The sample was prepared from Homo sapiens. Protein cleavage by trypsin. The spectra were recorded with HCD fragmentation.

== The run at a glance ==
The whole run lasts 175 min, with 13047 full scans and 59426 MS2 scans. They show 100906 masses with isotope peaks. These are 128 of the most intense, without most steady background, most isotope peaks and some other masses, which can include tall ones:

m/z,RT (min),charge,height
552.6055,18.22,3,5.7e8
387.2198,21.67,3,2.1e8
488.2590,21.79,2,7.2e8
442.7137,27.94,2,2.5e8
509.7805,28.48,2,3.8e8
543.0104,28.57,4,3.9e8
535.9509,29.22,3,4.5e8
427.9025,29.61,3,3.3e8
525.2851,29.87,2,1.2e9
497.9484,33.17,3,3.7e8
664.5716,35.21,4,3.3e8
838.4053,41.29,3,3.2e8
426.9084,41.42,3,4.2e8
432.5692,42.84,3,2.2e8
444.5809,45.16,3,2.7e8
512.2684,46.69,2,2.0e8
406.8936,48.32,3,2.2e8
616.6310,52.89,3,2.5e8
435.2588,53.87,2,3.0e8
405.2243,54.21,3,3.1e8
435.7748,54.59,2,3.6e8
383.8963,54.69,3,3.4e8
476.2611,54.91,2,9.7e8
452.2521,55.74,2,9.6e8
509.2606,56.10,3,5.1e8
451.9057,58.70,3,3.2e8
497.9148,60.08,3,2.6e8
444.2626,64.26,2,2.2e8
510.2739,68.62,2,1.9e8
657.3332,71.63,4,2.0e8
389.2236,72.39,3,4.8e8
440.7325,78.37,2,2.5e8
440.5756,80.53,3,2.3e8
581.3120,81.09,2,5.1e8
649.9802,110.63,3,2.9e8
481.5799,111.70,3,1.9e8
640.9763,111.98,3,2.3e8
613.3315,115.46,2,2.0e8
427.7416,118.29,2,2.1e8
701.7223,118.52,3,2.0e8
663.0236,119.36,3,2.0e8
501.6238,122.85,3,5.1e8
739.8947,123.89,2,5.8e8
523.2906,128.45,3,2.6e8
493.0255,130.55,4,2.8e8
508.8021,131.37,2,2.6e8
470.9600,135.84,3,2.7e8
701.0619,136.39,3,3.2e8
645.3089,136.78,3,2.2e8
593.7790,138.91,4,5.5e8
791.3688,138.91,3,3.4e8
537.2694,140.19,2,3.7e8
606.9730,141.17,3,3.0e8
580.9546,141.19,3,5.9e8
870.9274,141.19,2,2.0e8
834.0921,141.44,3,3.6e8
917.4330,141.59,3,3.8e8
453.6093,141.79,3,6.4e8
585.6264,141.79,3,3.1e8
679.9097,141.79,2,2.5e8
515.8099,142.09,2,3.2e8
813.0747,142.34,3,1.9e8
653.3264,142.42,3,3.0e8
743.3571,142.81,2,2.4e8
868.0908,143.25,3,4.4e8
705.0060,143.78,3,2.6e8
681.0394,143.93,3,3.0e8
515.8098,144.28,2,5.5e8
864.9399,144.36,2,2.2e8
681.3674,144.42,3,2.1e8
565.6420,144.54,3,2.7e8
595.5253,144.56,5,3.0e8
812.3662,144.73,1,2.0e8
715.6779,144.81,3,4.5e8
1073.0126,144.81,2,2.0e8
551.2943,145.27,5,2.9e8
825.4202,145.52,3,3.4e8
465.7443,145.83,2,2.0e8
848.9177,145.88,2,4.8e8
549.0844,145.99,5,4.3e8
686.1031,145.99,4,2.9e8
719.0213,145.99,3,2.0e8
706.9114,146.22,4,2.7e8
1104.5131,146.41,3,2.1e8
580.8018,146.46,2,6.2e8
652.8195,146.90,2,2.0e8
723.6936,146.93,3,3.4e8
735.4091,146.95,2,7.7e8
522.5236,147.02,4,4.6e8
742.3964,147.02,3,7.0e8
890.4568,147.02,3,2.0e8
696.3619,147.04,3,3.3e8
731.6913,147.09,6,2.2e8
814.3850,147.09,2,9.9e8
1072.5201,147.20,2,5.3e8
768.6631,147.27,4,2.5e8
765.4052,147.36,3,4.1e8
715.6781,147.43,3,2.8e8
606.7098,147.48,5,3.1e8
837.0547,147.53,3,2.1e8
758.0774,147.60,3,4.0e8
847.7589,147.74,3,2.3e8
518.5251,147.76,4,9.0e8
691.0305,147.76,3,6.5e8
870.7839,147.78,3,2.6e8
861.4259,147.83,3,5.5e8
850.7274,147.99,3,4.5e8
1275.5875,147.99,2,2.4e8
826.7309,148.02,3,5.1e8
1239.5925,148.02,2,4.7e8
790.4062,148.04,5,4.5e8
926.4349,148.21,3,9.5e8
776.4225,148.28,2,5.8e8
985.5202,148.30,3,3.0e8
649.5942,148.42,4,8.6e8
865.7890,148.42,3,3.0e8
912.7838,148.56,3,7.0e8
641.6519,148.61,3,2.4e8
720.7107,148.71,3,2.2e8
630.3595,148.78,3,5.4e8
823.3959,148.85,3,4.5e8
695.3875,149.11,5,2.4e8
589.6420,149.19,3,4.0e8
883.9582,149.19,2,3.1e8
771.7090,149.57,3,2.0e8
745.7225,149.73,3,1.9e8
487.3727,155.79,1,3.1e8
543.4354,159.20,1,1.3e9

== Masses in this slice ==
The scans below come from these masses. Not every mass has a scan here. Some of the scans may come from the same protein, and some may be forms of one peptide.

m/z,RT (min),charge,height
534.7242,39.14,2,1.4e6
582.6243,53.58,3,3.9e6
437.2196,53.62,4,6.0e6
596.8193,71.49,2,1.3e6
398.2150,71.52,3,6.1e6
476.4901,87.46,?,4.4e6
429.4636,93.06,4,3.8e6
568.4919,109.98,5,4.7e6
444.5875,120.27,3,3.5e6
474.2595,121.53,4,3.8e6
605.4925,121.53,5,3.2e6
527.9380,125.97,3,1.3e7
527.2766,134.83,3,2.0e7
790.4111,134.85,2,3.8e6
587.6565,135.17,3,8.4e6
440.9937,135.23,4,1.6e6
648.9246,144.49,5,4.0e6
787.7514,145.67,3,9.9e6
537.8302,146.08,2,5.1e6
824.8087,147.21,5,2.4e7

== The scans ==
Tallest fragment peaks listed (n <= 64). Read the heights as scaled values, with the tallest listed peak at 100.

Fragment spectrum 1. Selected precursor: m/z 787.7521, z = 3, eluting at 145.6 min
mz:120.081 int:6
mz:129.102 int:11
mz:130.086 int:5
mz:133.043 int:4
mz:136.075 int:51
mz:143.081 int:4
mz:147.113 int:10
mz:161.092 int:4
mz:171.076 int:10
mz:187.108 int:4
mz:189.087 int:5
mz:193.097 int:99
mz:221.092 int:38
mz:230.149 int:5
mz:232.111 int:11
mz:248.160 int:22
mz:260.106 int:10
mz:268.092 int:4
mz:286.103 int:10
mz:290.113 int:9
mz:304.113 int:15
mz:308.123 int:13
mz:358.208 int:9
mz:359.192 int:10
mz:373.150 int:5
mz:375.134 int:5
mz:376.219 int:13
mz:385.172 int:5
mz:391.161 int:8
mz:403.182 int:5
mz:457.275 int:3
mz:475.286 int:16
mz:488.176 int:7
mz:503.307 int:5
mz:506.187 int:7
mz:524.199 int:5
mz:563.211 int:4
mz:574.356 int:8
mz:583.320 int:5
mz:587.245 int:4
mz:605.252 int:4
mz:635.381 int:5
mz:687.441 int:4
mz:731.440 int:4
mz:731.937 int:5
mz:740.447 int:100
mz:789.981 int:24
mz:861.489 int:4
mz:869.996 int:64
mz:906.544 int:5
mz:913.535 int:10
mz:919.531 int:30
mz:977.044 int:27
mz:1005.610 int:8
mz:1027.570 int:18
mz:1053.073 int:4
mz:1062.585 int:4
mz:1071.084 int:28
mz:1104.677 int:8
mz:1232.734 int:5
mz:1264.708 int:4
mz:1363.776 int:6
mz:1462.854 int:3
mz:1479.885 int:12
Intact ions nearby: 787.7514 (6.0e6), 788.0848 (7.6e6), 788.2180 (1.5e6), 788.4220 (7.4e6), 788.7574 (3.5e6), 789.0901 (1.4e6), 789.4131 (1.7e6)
Putative IDs:
- GYSTDVC(+57.02)VPISRLPEIVVQTK - firm
Annotated peaks:
740.447 y13²⁺
193.097 a2
869.996 y15²⁺
136.075 Imm-Y
221.092 b2
919.531 y16²⁺
1071.084 y19²⁺
977.044 y17²⁺
789.981 y14²⁺
248.160 y2
1027.570 y18²⁺
475.286 y4
304.113 int. STD
308.123 b3
376.219 y3
1479.885 y13
129.102 y1-H2O
232.111 int. VC(+57.02)-CO
260.106 int. VC(+57.02)
913.535 y8
147.113 y1
171.076 int. ST-H2O
286.103 int. STD-H2O
359.192 y3-NH3
290.113 b3-H2O
358.208 y3-H2O
574.356 y5
391.161 b4-H2O
506.187 b5-H2O
403.182 int. STDV
731.937 y13-NH3²⁺
524.199 b5
189.087 int. ST
130.086 y1-NH3
375.134 int. DVC(+57.02)
230.149 y2-H2O
635.381 y11²⁺
161.092 int. ST-CO
861.489 y15-NH3²⁺
687.441 y6
133.043 Imm-C(cam)
731.440 y13-H2O²⁺
605.252 b6-H2O
1462.854 y13-NH3
457.275 y8²⁺

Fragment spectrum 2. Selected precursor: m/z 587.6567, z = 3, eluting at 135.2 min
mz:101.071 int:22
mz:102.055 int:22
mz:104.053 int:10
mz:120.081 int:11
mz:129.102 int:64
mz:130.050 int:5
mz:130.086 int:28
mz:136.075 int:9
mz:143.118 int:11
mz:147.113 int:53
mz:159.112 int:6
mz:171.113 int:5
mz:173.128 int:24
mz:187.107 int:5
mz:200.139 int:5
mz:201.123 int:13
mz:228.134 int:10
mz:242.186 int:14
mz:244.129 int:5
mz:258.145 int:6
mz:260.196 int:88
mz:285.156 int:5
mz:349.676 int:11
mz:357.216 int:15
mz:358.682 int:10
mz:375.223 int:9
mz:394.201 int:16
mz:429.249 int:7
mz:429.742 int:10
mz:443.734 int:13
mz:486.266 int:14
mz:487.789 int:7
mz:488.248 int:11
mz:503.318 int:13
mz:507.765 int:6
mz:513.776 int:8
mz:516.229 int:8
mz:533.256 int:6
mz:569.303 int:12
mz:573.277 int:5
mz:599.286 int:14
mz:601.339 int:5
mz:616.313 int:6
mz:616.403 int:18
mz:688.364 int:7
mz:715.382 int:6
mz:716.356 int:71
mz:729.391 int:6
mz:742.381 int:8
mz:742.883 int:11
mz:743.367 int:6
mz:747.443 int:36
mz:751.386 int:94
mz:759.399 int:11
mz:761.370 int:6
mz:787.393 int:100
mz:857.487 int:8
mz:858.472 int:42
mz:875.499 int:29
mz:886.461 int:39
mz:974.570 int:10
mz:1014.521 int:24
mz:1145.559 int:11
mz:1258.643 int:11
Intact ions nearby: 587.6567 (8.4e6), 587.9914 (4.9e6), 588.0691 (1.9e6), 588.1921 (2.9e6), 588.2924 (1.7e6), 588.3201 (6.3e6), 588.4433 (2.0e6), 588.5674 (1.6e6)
Putative IDs:
- RTVETEAVQMLKDIK - firm
Annotated peaks:
787.393 b7
751.386 b13²⁺
260.196 y2
716.356 b6
129.102 y1-H2O
147.113 y1
858.472 y7-NH3
886.461 b8
747.443 y6
875.499 y7
130.086 y1-NH3
173.128 int. TV-CO
1014.521 b9
101.071 Imm-Q
102.055 Imm-E
616.403 y5
394.201 b7²⁺
357.216 y3-H2O
242.186 y2-H2O
486.266 b4
443.734 b8²⁺
503.318 y4
201.123 int. TV
569.303 b5-H2O
1145.559 b10
143.118 int. AV-CO
349.676 b6-H2O²⁺
759.399 a7
1258.643 b11
742.883 b13-H2O²⁺ isotope
358.682 b6²⁺
974.570 y8
104.053 Imm-M
228.134 int. VQ
429.742 y7-NH3²⁺
375.223 y3
857.487 y7-H2O
742.381 b13-H2O²⁺
429.249 y7-H2O²⁺
487.789 y8²⁺
688.364 a6
507.765 b9²⁺
200.139 int. VQ-CO
244.129 int. KD
171.113 int. AV
285.156 b5-H2O²⁺

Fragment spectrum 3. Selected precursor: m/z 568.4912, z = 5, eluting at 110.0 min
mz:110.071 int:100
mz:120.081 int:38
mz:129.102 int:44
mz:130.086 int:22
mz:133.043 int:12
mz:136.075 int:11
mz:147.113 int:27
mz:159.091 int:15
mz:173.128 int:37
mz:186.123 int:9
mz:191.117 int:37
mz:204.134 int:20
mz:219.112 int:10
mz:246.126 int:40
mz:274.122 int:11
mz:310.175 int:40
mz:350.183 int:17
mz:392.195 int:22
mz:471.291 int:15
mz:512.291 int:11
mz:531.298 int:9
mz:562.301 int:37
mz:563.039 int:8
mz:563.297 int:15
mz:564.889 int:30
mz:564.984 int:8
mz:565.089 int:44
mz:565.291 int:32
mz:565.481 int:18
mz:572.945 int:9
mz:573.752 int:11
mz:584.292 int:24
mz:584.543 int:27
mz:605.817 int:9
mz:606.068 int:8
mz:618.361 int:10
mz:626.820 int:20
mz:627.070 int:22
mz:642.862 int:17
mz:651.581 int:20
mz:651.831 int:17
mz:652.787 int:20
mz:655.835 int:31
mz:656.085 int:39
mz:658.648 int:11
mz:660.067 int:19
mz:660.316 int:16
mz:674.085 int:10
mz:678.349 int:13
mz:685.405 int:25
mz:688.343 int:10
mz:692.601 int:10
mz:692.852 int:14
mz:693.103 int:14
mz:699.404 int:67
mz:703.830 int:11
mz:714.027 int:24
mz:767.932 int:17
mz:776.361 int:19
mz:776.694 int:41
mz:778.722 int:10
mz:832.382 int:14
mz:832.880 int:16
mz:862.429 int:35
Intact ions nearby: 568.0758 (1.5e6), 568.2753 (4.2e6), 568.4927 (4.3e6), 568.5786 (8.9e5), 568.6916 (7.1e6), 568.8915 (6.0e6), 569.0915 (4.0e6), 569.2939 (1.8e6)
Putative IDs:
- AFAEQLGRRALALHGTC(+57.02)TGEHGIGMGK - good
Annotated peaks:
110.071 Imm-H
699.404 b13²⁺
129.102 y1-H2O
565.089 p-NH3⁵⁺
120.081 Imm-F
191.117 a2
562.301 y6
565.291 p-NH3⁵⁺ isotope
564.889 p-H2O⁵⁺
147.113 y1
714.027 b20³⁺
392.195 y4
130.086 y1-NH3
652.787 y13²⁺
204.134 y2
642.862 b12²⁺
767.932 b14²⁺
350.183 y7²⁺
133.043 Imm-C(cam)
512.291 b14³⁺
573.752 y11²⁺
778.722 b22³⁺
219.112 b2
531.298 b15³⁺
186.123 y2-H2O
564.984 b16³⁺

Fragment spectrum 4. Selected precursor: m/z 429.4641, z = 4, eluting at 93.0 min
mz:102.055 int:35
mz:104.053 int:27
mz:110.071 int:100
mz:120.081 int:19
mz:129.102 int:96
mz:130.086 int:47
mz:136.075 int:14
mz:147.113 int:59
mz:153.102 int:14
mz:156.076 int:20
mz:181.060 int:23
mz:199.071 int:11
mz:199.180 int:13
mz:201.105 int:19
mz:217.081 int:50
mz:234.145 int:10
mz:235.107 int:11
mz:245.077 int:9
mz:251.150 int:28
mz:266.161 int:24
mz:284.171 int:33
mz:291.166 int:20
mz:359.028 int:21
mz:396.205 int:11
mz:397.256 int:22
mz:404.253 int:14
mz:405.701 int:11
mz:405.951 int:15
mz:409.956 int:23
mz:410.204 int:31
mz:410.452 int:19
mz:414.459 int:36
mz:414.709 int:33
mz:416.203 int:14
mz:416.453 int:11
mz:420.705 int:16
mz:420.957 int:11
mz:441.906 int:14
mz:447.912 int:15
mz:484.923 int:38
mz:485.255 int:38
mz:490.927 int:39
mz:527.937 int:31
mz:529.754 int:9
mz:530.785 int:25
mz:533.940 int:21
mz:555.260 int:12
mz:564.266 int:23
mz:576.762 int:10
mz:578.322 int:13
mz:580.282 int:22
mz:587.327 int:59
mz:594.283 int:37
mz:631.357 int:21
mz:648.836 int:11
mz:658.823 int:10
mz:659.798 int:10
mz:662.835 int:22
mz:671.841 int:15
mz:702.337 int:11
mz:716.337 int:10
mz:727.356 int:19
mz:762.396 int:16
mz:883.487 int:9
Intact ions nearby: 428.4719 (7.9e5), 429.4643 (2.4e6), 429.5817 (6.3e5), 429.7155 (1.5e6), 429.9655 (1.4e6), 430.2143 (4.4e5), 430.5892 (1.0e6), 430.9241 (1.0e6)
Putative IDs:
- DEELRRMQEMLHK - firm
Annotated peaks:
110.071 Imm-H
129.102 y1-H2O
147.113 y1
217.081 a2
130.086 y1-NH3
490.927 y11³⁺
594.283 b9²⁺
102.055 Imm-E
284.171 y2
104.053 Imm-M
266.161 y2-H2O
397.256 y3
533.940 y12³⁺
447.912 y10³⁺
659.798 b10²⁺
716.337 b11²⁺
529.754 b8²⁺
245.077 b2

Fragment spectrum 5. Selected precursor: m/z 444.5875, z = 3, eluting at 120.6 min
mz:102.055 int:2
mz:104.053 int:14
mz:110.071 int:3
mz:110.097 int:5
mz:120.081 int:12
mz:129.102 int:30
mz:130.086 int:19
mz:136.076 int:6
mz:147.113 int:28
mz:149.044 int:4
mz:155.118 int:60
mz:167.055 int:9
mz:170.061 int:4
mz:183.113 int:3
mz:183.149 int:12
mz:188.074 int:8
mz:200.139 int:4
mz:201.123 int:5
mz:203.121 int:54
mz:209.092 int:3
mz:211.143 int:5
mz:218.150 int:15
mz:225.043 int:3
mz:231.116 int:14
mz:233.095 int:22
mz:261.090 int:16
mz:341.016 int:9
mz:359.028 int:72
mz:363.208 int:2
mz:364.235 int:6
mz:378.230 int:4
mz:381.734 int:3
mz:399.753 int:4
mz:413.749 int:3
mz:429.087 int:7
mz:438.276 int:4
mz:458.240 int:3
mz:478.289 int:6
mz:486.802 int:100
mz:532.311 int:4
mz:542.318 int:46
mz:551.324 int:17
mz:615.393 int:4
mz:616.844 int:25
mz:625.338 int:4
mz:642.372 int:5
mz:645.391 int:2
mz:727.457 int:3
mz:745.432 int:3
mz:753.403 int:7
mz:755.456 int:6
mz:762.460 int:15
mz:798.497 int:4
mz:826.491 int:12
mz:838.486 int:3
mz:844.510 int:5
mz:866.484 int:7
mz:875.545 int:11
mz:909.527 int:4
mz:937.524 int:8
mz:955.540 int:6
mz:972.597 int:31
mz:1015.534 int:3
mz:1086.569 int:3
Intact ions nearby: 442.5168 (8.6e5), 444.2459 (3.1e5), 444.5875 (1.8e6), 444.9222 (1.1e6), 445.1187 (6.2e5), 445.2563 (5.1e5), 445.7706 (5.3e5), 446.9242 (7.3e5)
Putative IDs:
- VMEPLFRQLAK - firm
Annotated peaks:
486.802 y8²⁺
203.121 a2
542.318 y9-H2O²⁺
972.597 y8
129.102 y1-H2O
147.113 y1
616.844 y10²⁺
233.095 int. ME-CO
130.086 y1-NH3
551.324 y9²⁺
261.090 int. ME
218.150 y2
762.460 y6
231.116 b2
104.053 Imm-M
120.081 Imm-F
183.149 int. PL-CO
875.545 y7
755.456 int. PLFRQL
478.289 y8-NH3²⁺
642.372 int. PLFRQ
211.143 int. PL
201.123 y2-NH3
200.139 y2-H2O
615.393 y5
438.276 y7²⁺
745.432 y6-NH3
381.734 y6²⁺
102.055 Imm-E

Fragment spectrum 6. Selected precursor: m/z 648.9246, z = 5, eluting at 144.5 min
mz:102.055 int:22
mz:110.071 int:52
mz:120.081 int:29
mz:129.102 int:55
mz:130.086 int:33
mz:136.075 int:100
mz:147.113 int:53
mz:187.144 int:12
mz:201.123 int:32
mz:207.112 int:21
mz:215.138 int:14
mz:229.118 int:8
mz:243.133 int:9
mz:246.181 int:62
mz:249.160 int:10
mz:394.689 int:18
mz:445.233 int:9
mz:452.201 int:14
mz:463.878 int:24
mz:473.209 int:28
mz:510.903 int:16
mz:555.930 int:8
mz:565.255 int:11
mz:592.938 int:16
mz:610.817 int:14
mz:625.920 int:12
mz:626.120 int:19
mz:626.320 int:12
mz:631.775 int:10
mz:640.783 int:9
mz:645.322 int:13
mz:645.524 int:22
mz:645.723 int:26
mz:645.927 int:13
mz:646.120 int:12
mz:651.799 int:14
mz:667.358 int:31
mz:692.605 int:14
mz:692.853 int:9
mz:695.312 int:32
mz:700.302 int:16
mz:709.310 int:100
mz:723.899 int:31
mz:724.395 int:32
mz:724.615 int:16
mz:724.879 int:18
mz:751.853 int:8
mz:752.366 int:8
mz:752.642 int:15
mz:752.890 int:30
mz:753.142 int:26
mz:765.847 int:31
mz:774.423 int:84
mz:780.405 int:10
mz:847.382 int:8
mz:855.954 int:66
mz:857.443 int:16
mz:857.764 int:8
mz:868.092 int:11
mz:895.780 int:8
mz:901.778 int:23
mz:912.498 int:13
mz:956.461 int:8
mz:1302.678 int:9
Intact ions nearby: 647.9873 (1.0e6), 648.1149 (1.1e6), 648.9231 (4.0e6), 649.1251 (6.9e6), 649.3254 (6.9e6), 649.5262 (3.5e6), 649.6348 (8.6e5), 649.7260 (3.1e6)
Putative IDs:
- DIRC(+57.02)KDDEFTHLYTLIVRPDNTYEVK - firm
Annotated peaks:
709.310 b11²⁺
136.075 Imm-Y
774.423 y13²⁺
855.954 y14²⁺
246.181 y2
129.102 y1-H2O
147.113 y1
110.071 Imm-H
130.086 y1-NH3
201.123 a2
724.395 y12²⁺ isotope
723.899 y12²⁺
667.358 y11²⁺
765.847 b12²⁺
120.081 Imm-F
473.209 b11³⁺
645.723 p-NH3⁵⁺ isotope
901.778 b22³⁺
102.055 Imm-E
645.524 p-NH3⁵⁺
626.120 y25⁵⁺ isotope
394.689 b6²⁺
700.302 b11-H2O²⁺
510.903 b12³⁺
610.817 y10²⁺
215.138 int. TL
452.201 b7²⁺
912.498 y15²⁺
645.927 p-NH3⁵⁺ 2nd isotope
645.322 p-H2O⁵⁺
625.920 y25⁵⁺
626.320 y25⁵⁺ 2nd isotope
187.144 int. TL-CO
565.255 b13³⁺
868.092 b21³⁺
631.775 b10-H2O²⁺
640.783 b10²⁺
445.233 int. RC(+57.02)K
847.382 b13²⁺
229.118 b2

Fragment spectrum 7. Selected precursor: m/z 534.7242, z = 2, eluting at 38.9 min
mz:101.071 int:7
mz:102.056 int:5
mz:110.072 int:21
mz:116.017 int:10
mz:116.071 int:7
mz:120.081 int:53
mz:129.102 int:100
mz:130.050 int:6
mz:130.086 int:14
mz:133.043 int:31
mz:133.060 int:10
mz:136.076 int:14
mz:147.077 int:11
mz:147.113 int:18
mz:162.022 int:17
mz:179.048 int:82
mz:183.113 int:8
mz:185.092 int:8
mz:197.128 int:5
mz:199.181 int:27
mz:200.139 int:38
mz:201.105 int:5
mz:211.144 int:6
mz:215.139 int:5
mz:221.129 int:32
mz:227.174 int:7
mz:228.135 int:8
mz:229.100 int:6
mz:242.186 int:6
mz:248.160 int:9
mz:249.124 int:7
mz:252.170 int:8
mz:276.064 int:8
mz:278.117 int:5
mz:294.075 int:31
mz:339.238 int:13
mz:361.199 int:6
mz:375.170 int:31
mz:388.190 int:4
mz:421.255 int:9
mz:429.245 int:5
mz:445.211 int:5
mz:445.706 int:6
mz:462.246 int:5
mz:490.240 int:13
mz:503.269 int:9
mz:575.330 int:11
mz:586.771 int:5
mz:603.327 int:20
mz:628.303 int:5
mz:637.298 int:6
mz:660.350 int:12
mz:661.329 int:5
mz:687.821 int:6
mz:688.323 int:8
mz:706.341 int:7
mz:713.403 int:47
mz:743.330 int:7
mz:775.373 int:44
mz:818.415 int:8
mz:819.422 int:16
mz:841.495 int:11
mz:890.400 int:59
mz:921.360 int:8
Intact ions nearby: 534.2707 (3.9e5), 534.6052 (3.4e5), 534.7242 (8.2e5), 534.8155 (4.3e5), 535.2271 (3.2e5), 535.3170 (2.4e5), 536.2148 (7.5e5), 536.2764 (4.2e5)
Putative IDs:
- FGRELGDDC(+57.02) - firm
Annotated peaks:
179.048 y1
890.400 b8
120.081 Imm-F
775.373 b7
133.043 Imm-C(cam)
294.075 y2
603.327 b5
490.240 b4
660.350 b6
575.330 a5
276.064 y2-H2O
445.706 b8²⁺
361.199 b3
462.246 a4
102.056 Imm-E
388.190 b7²⁺

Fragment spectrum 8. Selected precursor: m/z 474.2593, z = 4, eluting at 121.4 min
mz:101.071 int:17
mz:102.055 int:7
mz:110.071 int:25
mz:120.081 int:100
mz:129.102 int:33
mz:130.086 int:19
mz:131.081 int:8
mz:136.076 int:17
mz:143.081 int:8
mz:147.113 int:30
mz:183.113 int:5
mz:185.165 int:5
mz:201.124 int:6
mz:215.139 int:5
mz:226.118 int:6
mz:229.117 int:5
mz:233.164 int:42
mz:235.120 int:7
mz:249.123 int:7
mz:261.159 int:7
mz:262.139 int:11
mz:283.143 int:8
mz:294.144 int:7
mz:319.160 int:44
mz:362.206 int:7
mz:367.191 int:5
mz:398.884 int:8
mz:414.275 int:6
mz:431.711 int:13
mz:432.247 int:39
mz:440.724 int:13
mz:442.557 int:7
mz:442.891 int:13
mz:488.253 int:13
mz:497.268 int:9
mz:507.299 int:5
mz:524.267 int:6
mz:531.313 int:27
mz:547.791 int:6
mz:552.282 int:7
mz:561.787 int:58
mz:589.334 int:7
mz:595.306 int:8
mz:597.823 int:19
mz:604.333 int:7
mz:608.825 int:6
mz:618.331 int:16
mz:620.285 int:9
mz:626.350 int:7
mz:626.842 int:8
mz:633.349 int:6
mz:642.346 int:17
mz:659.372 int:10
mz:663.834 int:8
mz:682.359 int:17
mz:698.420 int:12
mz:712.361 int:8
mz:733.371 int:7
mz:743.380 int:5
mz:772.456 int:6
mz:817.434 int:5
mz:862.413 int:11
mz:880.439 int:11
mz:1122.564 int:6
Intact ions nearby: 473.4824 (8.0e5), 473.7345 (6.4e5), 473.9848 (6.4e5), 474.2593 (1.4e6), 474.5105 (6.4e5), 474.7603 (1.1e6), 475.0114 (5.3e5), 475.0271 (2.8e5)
Putative IDs:
- FIDNPRHIEIQVLGDK - firm
Annotated peaks:
120.081 Imm-F
561.787 b9²⁺
319.160 y3
233.164 a2
432.247 y4
129.102 y1-H2O
147.113 y1
531.313 y5
110.071 Imm-H
130.086 y1-NH3
642.346 y6-NH3
682.359 b11²⁺
101.071 Imm-Q
618.331 b10²⁺
440.724 b7²⁺
880.439 b7
262.139 y2
659.372 y6
497.268 b8²⁺
261.159 b2
102.055 Imm-E
633.349 int. PRHIE
1122.564 b9
772.456 y7
201.124 int. ID-CO
229.117 int. ID
817.434 y14²⁺
743.380 b6

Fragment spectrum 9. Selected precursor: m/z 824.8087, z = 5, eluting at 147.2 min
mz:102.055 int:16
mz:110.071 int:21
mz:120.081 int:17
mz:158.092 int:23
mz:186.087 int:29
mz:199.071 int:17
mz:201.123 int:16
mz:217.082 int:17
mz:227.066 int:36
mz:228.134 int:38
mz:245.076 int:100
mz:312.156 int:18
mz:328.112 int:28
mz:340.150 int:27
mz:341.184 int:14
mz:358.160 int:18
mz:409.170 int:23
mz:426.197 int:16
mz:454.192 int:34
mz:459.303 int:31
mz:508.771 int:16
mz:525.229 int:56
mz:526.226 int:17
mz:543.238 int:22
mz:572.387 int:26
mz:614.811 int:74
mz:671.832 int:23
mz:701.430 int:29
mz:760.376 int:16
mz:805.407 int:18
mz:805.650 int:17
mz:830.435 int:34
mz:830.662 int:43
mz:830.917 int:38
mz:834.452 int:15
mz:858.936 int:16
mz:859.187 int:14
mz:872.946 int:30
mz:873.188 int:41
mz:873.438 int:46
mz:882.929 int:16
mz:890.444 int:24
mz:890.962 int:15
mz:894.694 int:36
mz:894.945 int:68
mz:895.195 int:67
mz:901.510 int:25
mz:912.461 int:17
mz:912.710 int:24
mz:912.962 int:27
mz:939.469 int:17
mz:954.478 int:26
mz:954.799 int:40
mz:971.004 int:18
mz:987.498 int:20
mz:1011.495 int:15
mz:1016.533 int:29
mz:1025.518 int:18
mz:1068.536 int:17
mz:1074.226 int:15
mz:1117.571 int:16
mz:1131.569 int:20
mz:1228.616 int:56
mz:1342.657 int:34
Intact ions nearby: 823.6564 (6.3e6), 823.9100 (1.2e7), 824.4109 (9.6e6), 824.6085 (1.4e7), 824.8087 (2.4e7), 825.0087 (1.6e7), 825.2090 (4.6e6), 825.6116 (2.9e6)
Putative IDs:
- EDLNASGLTGSIVGHVGDGNFHC(+57.02)ILLVNPDDAEELGRVK selected as M+2 - fair
- EDLNASGLTGSIVGHVGDGN(+0.98)FHC(+57.02)ILLVNPDDAEELGRVK selected as M+1 - speculative
Annotated peaks, assuming the first:
245.076 b2
614.811 y11²⁺
525.229 b5-H2O
1228.616 y11
228.134 int. LN
227.066 b2-H2O
454.192 b4-H2O
1342.657 y12
459.303 y4
1016.533 y9
701.430 y6
186.087 int. NA
328.112 int. PDD
340.150 b3-H2O
572.387 y5
954.478 y26³⁺
901.510 y8
671.832 y12²⁺
158.092 int. NA-CO
543.238 b5
110.071 Imm-H
1131.569 y10
987.498 y27³⁺
971.004 y17²⁺
358.160 b3
217.082 a2
120.081 Imm-F
102.055 a1
201.123 int. SI
508.771 y9²⁺
426.197 int. VNPD
834.452 y15²⁺

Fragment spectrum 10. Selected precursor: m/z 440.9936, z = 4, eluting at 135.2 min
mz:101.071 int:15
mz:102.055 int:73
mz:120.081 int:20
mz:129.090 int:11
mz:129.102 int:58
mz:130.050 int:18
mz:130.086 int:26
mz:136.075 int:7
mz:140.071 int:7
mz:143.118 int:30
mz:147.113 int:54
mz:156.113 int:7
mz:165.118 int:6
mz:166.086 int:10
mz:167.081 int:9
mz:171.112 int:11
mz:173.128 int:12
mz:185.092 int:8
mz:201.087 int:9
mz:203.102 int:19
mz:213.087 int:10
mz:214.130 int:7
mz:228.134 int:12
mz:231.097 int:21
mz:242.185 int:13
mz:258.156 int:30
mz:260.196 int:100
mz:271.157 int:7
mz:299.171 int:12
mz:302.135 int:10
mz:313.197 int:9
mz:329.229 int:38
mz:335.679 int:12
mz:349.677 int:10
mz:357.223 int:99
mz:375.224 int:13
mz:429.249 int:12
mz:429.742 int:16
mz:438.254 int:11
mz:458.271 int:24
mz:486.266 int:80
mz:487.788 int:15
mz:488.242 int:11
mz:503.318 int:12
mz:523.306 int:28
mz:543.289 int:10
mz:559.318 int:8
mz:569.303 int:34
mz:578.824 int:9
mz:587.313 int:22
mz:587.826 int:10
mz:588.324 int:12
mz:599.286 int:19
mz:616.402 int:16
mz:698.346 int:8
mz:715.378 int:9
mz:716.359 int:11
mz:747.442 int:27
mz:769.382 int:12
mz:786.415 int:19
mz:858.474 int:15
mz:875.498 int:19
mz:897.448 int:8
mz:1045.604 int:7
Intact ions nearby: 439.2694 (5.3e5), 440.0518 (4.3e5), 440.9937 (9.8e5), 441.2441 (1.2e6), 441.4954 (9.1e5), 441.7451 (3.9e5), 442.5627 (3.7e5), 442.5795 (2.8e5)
The same neutral mass as scan 2, in a different charge state and at about the same time. The peaks in common include that scan's y1, y2, y3, y4, y5, y6, y7 and y8²⁺.
Putative IDs:
- RTVETEAVQMLKDIK - firm
Annotated peaks:
260.196 y2
357.223 b3
486.266 b4
102.055 Imm-E
129.102 y1-H2O
147.113 y1
329.229 a3
569.303 b5-H2O
143.118 int. AV-CO
258.156 b2
523.306 y9²⁺
747.442 y6
130.086 y1-NH3
458.271 a4
587.313 b5
231.097 int. ET
203.102 int. ET-CO
875.498 y7
616.402 y5
429.742 y7-NH3²⁺
487.788 y8²⁺
101.071 Imm-Q
858.474 y7-NH3
375.224 y3
242.185 y2-H2O
769.382 b7-H2O
429.249 y7-H2O²⁺
588.324 y10²⁺ isotope
503.318 y4
299.171 int. AVQ
228.134 int. VQ
716.359 b6
438.254 y7²⁺
171.112 int. AV
302.135 int. TEA
587.826 y10²⁺
349.677 b6-H2O²⁺
213.087 int. ET-H2O
578.824 y10-H2O²⁺
201.087 int. EA
559.318 a5
698.346 b6-H2O
1045.604 y9

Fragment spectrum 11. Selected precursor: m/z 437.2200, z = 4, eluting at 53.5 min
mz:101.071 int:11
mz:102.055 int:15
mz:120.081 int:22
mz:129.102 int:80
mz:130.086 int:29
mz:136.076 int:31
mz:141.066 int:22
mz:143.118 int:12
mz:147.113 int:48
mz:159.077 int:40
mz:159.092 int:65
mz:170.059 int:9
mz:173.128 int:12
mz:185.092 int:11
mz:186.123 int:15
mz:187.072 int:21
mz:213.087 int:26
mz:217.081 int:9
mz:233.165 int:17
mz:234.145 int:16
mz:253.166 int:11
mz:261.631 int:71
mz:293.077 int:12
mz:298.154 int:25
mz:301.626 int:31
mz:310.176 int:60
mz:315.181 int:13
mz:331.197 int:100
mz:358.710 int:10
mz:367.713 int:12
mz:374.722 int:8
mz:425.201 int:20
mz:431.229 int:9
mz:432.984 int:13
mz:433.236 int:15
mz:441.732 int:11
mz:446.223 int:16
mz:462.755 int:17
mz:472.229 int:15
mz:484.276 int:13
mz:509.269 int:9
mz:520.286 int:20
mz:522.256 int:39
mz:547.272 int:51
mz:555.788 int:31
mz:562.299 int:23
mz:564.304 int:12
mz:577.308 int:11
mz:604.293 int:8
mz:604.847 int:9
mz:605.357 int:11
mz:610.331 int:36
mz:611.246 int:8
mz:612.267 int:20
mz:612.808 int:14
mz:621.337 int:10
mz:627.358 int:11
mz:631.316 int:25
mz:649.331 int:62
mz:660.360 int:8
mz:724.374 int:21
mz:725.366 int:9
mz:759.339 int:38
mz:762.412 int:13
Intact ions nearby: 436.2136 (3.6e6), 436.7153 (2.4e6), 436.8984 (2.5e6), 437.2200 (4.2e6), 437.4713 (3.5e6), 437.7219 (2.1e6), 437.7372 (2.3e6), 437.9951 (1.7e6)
Putative IDs:
- GEWKPRQIDNPDYK - firm
Annotated peaks:
129.102 y1-H2O
261.631 y4²⁺
159.092 Imm-W
310.176 y2
547.272 b9-NH3²⁺
147.113 y1
159.077 a2
522.256 y4
610.331 int. PRQID
555.788 b9²⁺
136.076 Imm-Y
130.086 y1-NH3
187.072 b2
724.374 int. PRQIDN
425.201 y3
102.055 Imm-E
612.808 b10²⁺
101.071 Imm-Q
441.732 b7²⁺
604.293 b10-NH3²⁺
Further peaks fit a co-eluting peptide: IRYESLTDPSK (3+), giving y2 234.145, y3 331.197, y4 446.223, b4 562.299, b5 649.331, y6 660.360, b6 762.412

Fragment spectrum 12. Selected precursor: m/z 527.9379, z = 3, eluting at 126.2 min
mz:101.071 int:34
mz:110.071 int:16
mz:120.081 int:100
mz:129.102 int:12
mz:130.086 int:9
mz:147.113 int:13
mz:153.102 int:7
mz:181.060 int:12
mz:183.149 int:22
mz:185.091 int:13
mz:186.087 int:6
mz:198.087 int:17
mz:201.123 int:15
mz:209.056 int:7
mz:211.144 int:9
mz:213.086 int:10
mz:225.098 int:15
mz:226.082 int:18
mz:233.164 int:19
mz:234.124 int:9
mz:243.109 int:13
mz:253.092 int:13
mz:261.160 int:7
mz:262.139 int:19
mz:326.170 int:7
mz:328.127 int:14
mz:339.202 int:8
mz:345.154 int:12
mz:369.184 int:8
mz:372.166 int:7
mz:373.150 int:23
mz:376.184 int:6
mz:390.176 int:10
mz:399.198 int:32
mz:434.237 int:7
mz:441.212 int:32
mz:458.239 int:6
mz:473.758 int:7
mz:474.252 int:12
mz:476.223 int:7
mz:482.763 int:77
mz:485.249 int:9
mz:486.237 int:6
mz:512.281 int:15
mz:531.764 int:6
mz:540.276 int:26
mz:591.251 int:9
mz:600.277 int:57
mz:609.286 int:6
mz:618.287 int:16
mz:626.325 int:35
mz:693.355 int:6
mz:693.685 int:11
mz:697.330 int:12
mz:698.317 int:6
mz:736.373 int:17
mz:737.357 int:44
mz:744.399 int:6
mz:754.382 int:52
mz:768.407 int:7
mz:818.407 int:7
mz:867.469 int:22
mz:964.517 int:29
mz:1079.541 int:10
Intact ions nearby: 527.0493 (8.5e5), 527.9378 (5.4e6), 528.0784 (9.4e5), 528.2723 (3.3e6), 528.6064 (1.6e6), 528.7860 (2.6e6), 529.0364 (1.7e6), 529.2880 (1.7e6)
Putative IDs:
- QNFIDPLQNLHDK - firm
Annotated peaks:
120.081 Imm-F
482.763 y8²⁺
600.277 b5-H2O
754.382 y6
737.357 y6-NH3
626.325 y5
101.071 a1
399.198 y3
964.517 y8
540.276 y9²⁺
373.150 b3-NH3
183.149 int. PL-CO
867.469 y7
233.164 int. FI-CO
262.139 y2
226.082 b2-NH3
736.373 y6-H2O
618.287 b5
110.071 Imm-H
225.098 b2-H2O
512.281 y4
147.113 y1
243.109 b2
253.092 int. HD
185.091 int. DP-CO
697.330 b6-H2O
474.252 y8-NH3²⁺
129.102 y1-H2O
390.176 b3
213.086 int. DP
1079.541 y9
211.144 int. PL
130.086 y1-NH3
485.249 b4-H2O
339.202 int. PLQ
369.184 y6-NH3²⁺
372.166 b3-H2O
434.237 y7²⁺
261.160 int. FI
473.758 y8-H2O²⁺
326.170 int. IDP
698.317 b6-NH3
376.184 int. FID
531.764 y9-NH3²⁺
486.237 b4-NH3

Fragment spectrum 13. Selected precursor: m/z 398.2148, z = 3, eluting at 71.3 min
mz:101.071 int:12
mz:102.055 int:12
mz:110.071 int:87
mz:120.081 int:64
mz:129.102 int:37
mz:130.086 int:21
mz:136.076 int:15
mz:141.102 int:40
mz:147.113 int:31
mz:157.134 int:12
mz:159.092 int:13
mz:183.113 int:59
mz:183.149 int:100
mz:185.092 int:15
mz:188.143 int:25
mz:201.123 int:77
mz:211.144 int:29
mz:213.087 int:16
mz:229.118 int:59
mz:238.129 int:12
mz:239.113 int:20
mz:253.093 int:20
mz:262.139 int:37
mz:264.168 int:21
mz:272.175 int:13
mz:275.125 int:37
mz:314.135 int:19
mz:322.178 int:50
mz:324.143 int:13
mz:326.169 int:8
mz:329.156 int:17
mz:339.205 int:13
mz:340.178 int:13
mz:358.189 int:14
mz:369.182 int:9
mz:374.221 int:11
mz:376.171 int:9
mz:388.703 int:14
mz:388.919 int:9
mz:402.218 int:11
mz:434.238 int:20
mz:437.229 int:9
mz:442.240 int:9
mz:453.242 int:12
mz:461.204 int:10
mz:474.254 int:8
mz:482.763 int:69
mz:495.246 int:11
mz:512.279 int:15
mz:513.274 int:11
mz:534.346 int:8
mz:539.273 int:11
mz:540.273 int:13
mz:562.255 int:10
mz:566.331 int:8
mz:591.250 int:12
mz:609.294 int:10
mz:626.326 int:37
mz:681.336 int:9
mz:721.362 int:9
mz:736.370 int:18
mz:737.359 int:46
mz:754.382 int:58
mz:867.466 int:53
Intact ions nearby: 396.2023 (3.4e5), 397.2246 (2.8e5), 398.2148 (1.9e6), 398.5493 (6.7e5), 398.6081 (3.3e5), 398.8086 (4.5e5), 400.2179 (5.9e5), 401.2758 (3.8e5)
Relative to scan 12, the neutral mass is about 389.17 Da lighter. The peaks in common include that scan's y2, y4, y5, y6, y7, y7²⁺, y8²⁺ and y9²⁺. Moved by the same mass: that scan's b5 to 229.118 (b2 here).
Putative IDs:
- IDPLQNLHDK - firm
Annotated peaks:
183.149 int. PL-CO
110.071 Imm-H
201.123 a2
482.763 y8²⁺
229.118 b2
754.382 y6
867.466 y7
322.178 y8³⁺
737.359 y6-NH3
626.326 y5
129.102 y1-H2O
262.139 y2
147.113 y1
211.144 int. PL
130.086 y1-NH3
253.093 int. HD
434.238 y7²⁺
736.370 y6-H2O
213.087 int. DP
185.092 int. DP-CO
512.279 y4
339.205 int. PLQ
540.273 y9²⁺
453.242 int. PLQN
101.071 Imm-Q
609.294 y5-NH3
369.182 y6-NH3²⁺
326.169 b3
566.331 int. PLQNL
474.254 y8-NH3²⁺

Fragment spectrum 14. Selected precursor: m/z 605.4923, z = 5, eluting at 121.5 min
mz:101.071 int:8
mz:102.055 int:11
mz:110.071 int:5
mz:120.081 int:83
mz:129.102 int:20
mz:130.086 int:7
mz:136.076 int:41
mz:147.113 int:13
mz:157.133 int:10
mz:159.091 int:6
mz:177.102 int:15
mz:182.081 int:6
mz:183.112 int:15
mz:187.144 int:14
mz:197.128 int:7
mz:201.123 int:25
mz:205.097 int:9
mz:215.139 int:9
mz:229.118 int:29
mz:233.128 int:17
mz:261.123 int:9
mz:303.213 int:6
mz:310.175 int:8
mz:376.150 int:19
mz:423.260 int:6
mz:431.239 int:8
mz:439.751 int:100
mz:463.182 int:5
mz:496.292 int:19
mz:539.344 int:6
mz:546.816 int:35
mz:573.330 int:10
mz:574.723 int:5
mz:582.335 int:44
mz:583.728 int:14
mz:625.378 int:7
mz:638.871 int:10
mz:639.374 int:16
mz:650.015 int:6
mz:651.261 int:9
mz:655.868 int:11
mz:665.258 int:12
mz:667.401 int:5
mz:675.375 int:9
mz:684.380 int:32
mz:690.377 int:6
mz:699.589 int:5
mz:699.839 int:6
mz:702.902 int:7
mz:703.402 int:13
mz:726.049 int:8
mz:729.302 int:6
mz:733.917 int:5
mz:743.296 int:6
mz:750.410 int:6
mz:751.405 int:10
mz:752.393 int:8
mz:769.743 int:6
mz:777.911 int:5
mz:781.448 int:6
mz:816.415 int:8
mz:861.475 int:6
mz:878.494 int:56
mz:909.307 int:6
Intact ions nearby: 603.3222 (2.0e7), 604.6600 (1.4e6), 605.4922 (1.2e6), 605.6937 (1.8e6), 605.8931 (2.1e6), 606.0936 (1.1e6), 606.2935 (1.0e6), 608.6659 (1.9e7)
Putative IDs:
- LDPYDSSEDDKEYVGFATLPNQVHRK - firm
Annotated peaks:
439.751 y7²⁺
120.081 Imm-F
878.494 y7
582.335 y10²⁺
136.076 Imm-Y
546.816 y9²⁺
684.380 y12²⁺
229.118 b2
201.123 a2
129.102 y1-H2O
376.150 int. DPY
496.292 y8²⁺
233.128 int. PY-CO
177.102 int. GF-CO
187.144 int. TL-CO
147.113 y1
655.868 y11²⁺
102.055 Imm-E
573.330 y10-H2O²⁺
215.139 int. TL
205.097 int. GF
675.375 y12-H2O²⁺
261.123 int. PY
431.239 y7-NH3²⁺
101.071 Imm-Q
130.086 y1-NH3
197.128 int. TL-H2O
781.448 y6
861.475 y7-NH3
539.344 y4
303.213 y2
667.401 y5
110.071 Imm-H
463.182 int. PYDS
733.917 y13²⁺

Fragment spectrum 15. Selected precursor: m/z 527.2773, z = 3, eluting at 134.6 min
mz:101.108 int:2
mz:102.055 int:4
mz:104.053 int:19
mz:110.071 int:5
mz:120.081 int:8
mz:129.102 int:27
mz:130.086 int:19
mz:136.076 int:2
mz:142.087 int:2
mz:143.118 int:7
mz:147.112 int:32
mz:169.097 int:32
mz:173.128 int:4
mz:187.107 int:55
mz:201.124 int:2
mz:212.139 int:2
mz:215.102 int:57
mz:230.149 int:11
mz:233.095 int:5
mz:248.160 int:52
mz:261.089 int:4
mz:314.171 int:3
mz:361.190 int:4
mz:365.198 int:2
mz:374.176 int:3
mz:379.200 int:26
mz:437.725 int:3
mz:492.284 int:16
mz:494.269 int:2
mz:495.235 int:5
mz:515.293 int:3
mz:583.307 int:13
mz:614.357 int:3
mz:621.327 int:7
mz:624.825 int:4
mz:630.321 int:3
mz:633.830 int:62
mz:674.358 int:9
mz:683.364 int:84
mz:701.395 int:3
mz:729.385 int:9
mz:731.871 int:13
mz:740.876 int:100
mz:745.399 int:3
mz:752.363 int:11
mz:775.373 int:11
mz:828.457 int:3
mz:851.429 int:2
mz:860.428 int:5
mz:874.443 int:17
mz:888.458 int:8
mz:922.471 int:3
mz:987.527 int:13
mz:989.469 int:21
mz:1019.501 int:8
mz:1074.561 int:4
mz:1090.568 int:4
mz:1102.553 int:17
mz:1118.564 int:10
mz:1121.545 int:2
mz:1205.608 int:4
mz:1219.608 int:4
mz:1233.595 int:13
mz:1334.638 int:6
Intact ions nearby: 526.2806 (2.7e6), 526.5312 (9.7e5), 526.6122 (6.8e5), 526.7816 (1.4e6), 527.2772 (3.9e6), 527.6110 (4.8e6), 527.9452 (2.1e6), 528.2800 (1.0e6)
Putative IDs:
- VDVTSRAVMEIMTK - firm
Annotated peaks:
740.876 y13²⁺
683.364 y12²⁺
633.830 y11²⁺
215.102 b2
187.107 a2
248.160 y2
147.112 y1
129.102 y1-H2O
379.200 y3
130.086 y1-NH3
104.053 Imm-M
492.284 y4
583.307 y10²⁺
731.871 y13-H2O²⁺
230.149 y2-H2O
752.363 y6
674.358 y12-H2O²⁺
729.385 b7
621.327 y5
233.095 int. MT
624.825 y11-H2O²⁺
261.089 int. ME
173.128 int. VT-CO
361.190 y3-H2O
102.055 Imm-E
701.395 a7
314.171 b3
374.176 int. MEI
828.457 b8
922.471 y8
101.108 Imm-K
851.429 y7
365.198 b7²⁺
201.124 int. VT

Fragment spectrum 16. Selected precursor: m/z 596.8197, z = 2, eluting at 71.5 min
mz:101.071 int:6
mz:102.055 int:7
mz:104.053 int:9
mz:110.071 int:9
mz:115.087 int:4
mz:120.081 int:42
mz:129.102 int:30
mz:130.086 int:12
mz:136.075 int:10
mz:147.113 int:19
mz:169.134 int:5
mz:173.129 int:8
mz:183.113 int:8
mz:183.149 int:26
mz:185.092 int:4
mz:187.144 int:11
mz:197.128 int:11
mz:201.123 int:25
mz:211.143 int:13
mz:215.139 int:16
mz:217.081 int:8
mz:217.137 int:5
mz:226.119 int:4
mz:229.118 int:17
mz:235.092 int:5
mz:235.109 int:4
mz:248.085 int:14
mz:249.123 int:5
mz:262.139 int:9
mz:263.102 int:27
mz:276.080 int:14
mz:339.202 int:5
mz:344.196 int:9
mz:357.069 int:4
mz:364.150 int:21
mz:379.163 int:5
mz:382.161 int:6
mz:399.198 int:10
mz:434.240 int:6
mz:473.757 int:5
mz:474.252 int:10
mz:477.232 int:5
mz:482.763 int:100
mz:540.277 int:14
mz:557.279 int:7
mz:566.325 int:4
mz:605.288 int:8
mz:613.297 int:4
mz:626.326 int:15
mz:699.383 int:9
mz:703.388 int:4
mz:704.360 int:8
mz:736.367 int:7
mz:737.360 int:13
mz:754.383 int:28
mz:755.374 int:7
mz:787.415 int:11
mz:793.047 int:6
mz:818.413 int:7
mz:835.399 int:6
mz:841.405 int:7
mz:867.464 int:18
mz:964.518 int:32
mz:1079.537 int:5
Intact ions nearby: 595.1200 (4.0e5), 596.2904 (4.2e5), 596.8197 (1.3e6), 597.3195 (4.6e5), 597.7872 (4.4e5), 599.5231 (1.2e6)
Same neutral mass as scan 13, in a different charge state and at about the same time. Shared peaks include scan 13's y1, y2, y5, y6, y7, y7²⁺, y8²⁺ and y9²⁺.
Putative IDs:
- IDPLQNLHDK - firm
Annotated peaks:
482.763 y8²⁺
964.518 y8
129.102 y1-H2O
754.383 y6
183.149 int. PL-CO
201.123 a2
147.113 y1
867.464 y7
229.118 b2
626.326 y5
540.277 y9²⁺
737.360 y6-NH3
211.143 int. PL
130.086 y1-NH3
474.252 y8-NH3²⁺
399.198 y3
262.139 y2
110.071 Imm-H
736.367 y6-H2O
101.071 Imm-Q
434.240 y7²⁺
1079.537 y9
473.757 y8-H2O²⁺
339.202 int. PLQ
703.388 int. PLQNLH
566.325 int. PLQNL

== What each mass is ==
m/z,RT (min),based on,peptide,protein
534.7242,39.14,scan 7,FGRELGDDC(+57.02),SH3GL2
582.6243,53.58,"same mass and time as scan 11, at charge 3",GEWKPRQIDNPDYK,CALR
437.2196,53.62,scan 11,GEWKPRQIDNPDYK,CALR
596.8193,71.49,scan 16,IDPLQNLHDK,SH3GL2
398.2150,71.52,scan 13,IDPLQNLHDK,SH3GL2
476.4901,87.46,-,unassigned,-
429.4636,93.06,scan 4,DEELRRMQEMLHK,SEPTIN4
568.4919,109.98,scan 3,AFAEQLGRRALALHGTC(+57.02)TGEHGIGMGK,LDHD
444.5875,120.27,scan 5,VMEPLFRQLAK,PPP2R5D
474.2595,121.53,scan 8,FIDNPRHIEIQVLGDK,PCCA
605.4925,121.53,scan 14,LDPYDSSEDDKEYVGFATLPNQVHRK,SEPTIN4
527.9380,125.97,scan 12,QNFIDPLQNLHDK,SH3GL2
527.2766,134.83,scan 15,VDVTSRAVMEIMTK,SH3GL2
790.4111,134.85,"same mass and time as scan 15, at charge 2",VDVTSRAVMEIMTK,SH3GL2
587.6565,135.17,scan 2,RTVETEAVQMLKDIK,PPP2R5D
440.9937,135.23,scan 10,RTVETEAVQMLKDIK,PPP2R5D
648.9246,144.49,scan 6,DIRC(+57.02)KDDEFTHLYTLIVRPDNTYEVK,CALR
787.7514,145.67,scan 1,GYSTDVC(+57.02)VPISRLPEIVVQTK,LDHD
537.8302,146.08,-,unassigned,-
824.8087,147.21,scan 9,EDLNASGLTGSIVGHVGDGNFHC(+57.02)ILLVNPDDAEELGRVK selected as M+2 (uncertain),LDHD

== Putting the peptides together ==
- Scans 1, 3 and 9: 3 peptides of Probable D-lactate dehydrogenase, mitochondrial (LDHD, Q86WU2). These scans cover residues 386-472 of its 507 residues.
- Scans 2, 5 and 10: 2 peptides of Serine/threonine-protein phosphatase 2A 56 kDa regulatory subunit delta isoform (PPP2R5D, Q14738). These scans cover residues 399-409 and 549-563 of its 602 residues.
- Scans 4 and 14: 2 peptides of Septin-4 (SEPTIN4, O43236). These scans cover residues 112-137 and 457-469 of its 478 residues.
- Scans 6 and 11: 2 peptides of Calreticulin (CALR, P27797). These scans cover residues 160-185 and 273-286 of its 417 residues.
- Scans 7, 12, 13, 15 and 16: 4 peptides of Endophilin-A1 (SH3GL2, Q99962). These scans cover residues 40-53, 100-108 and 137-149 of its 352 residues.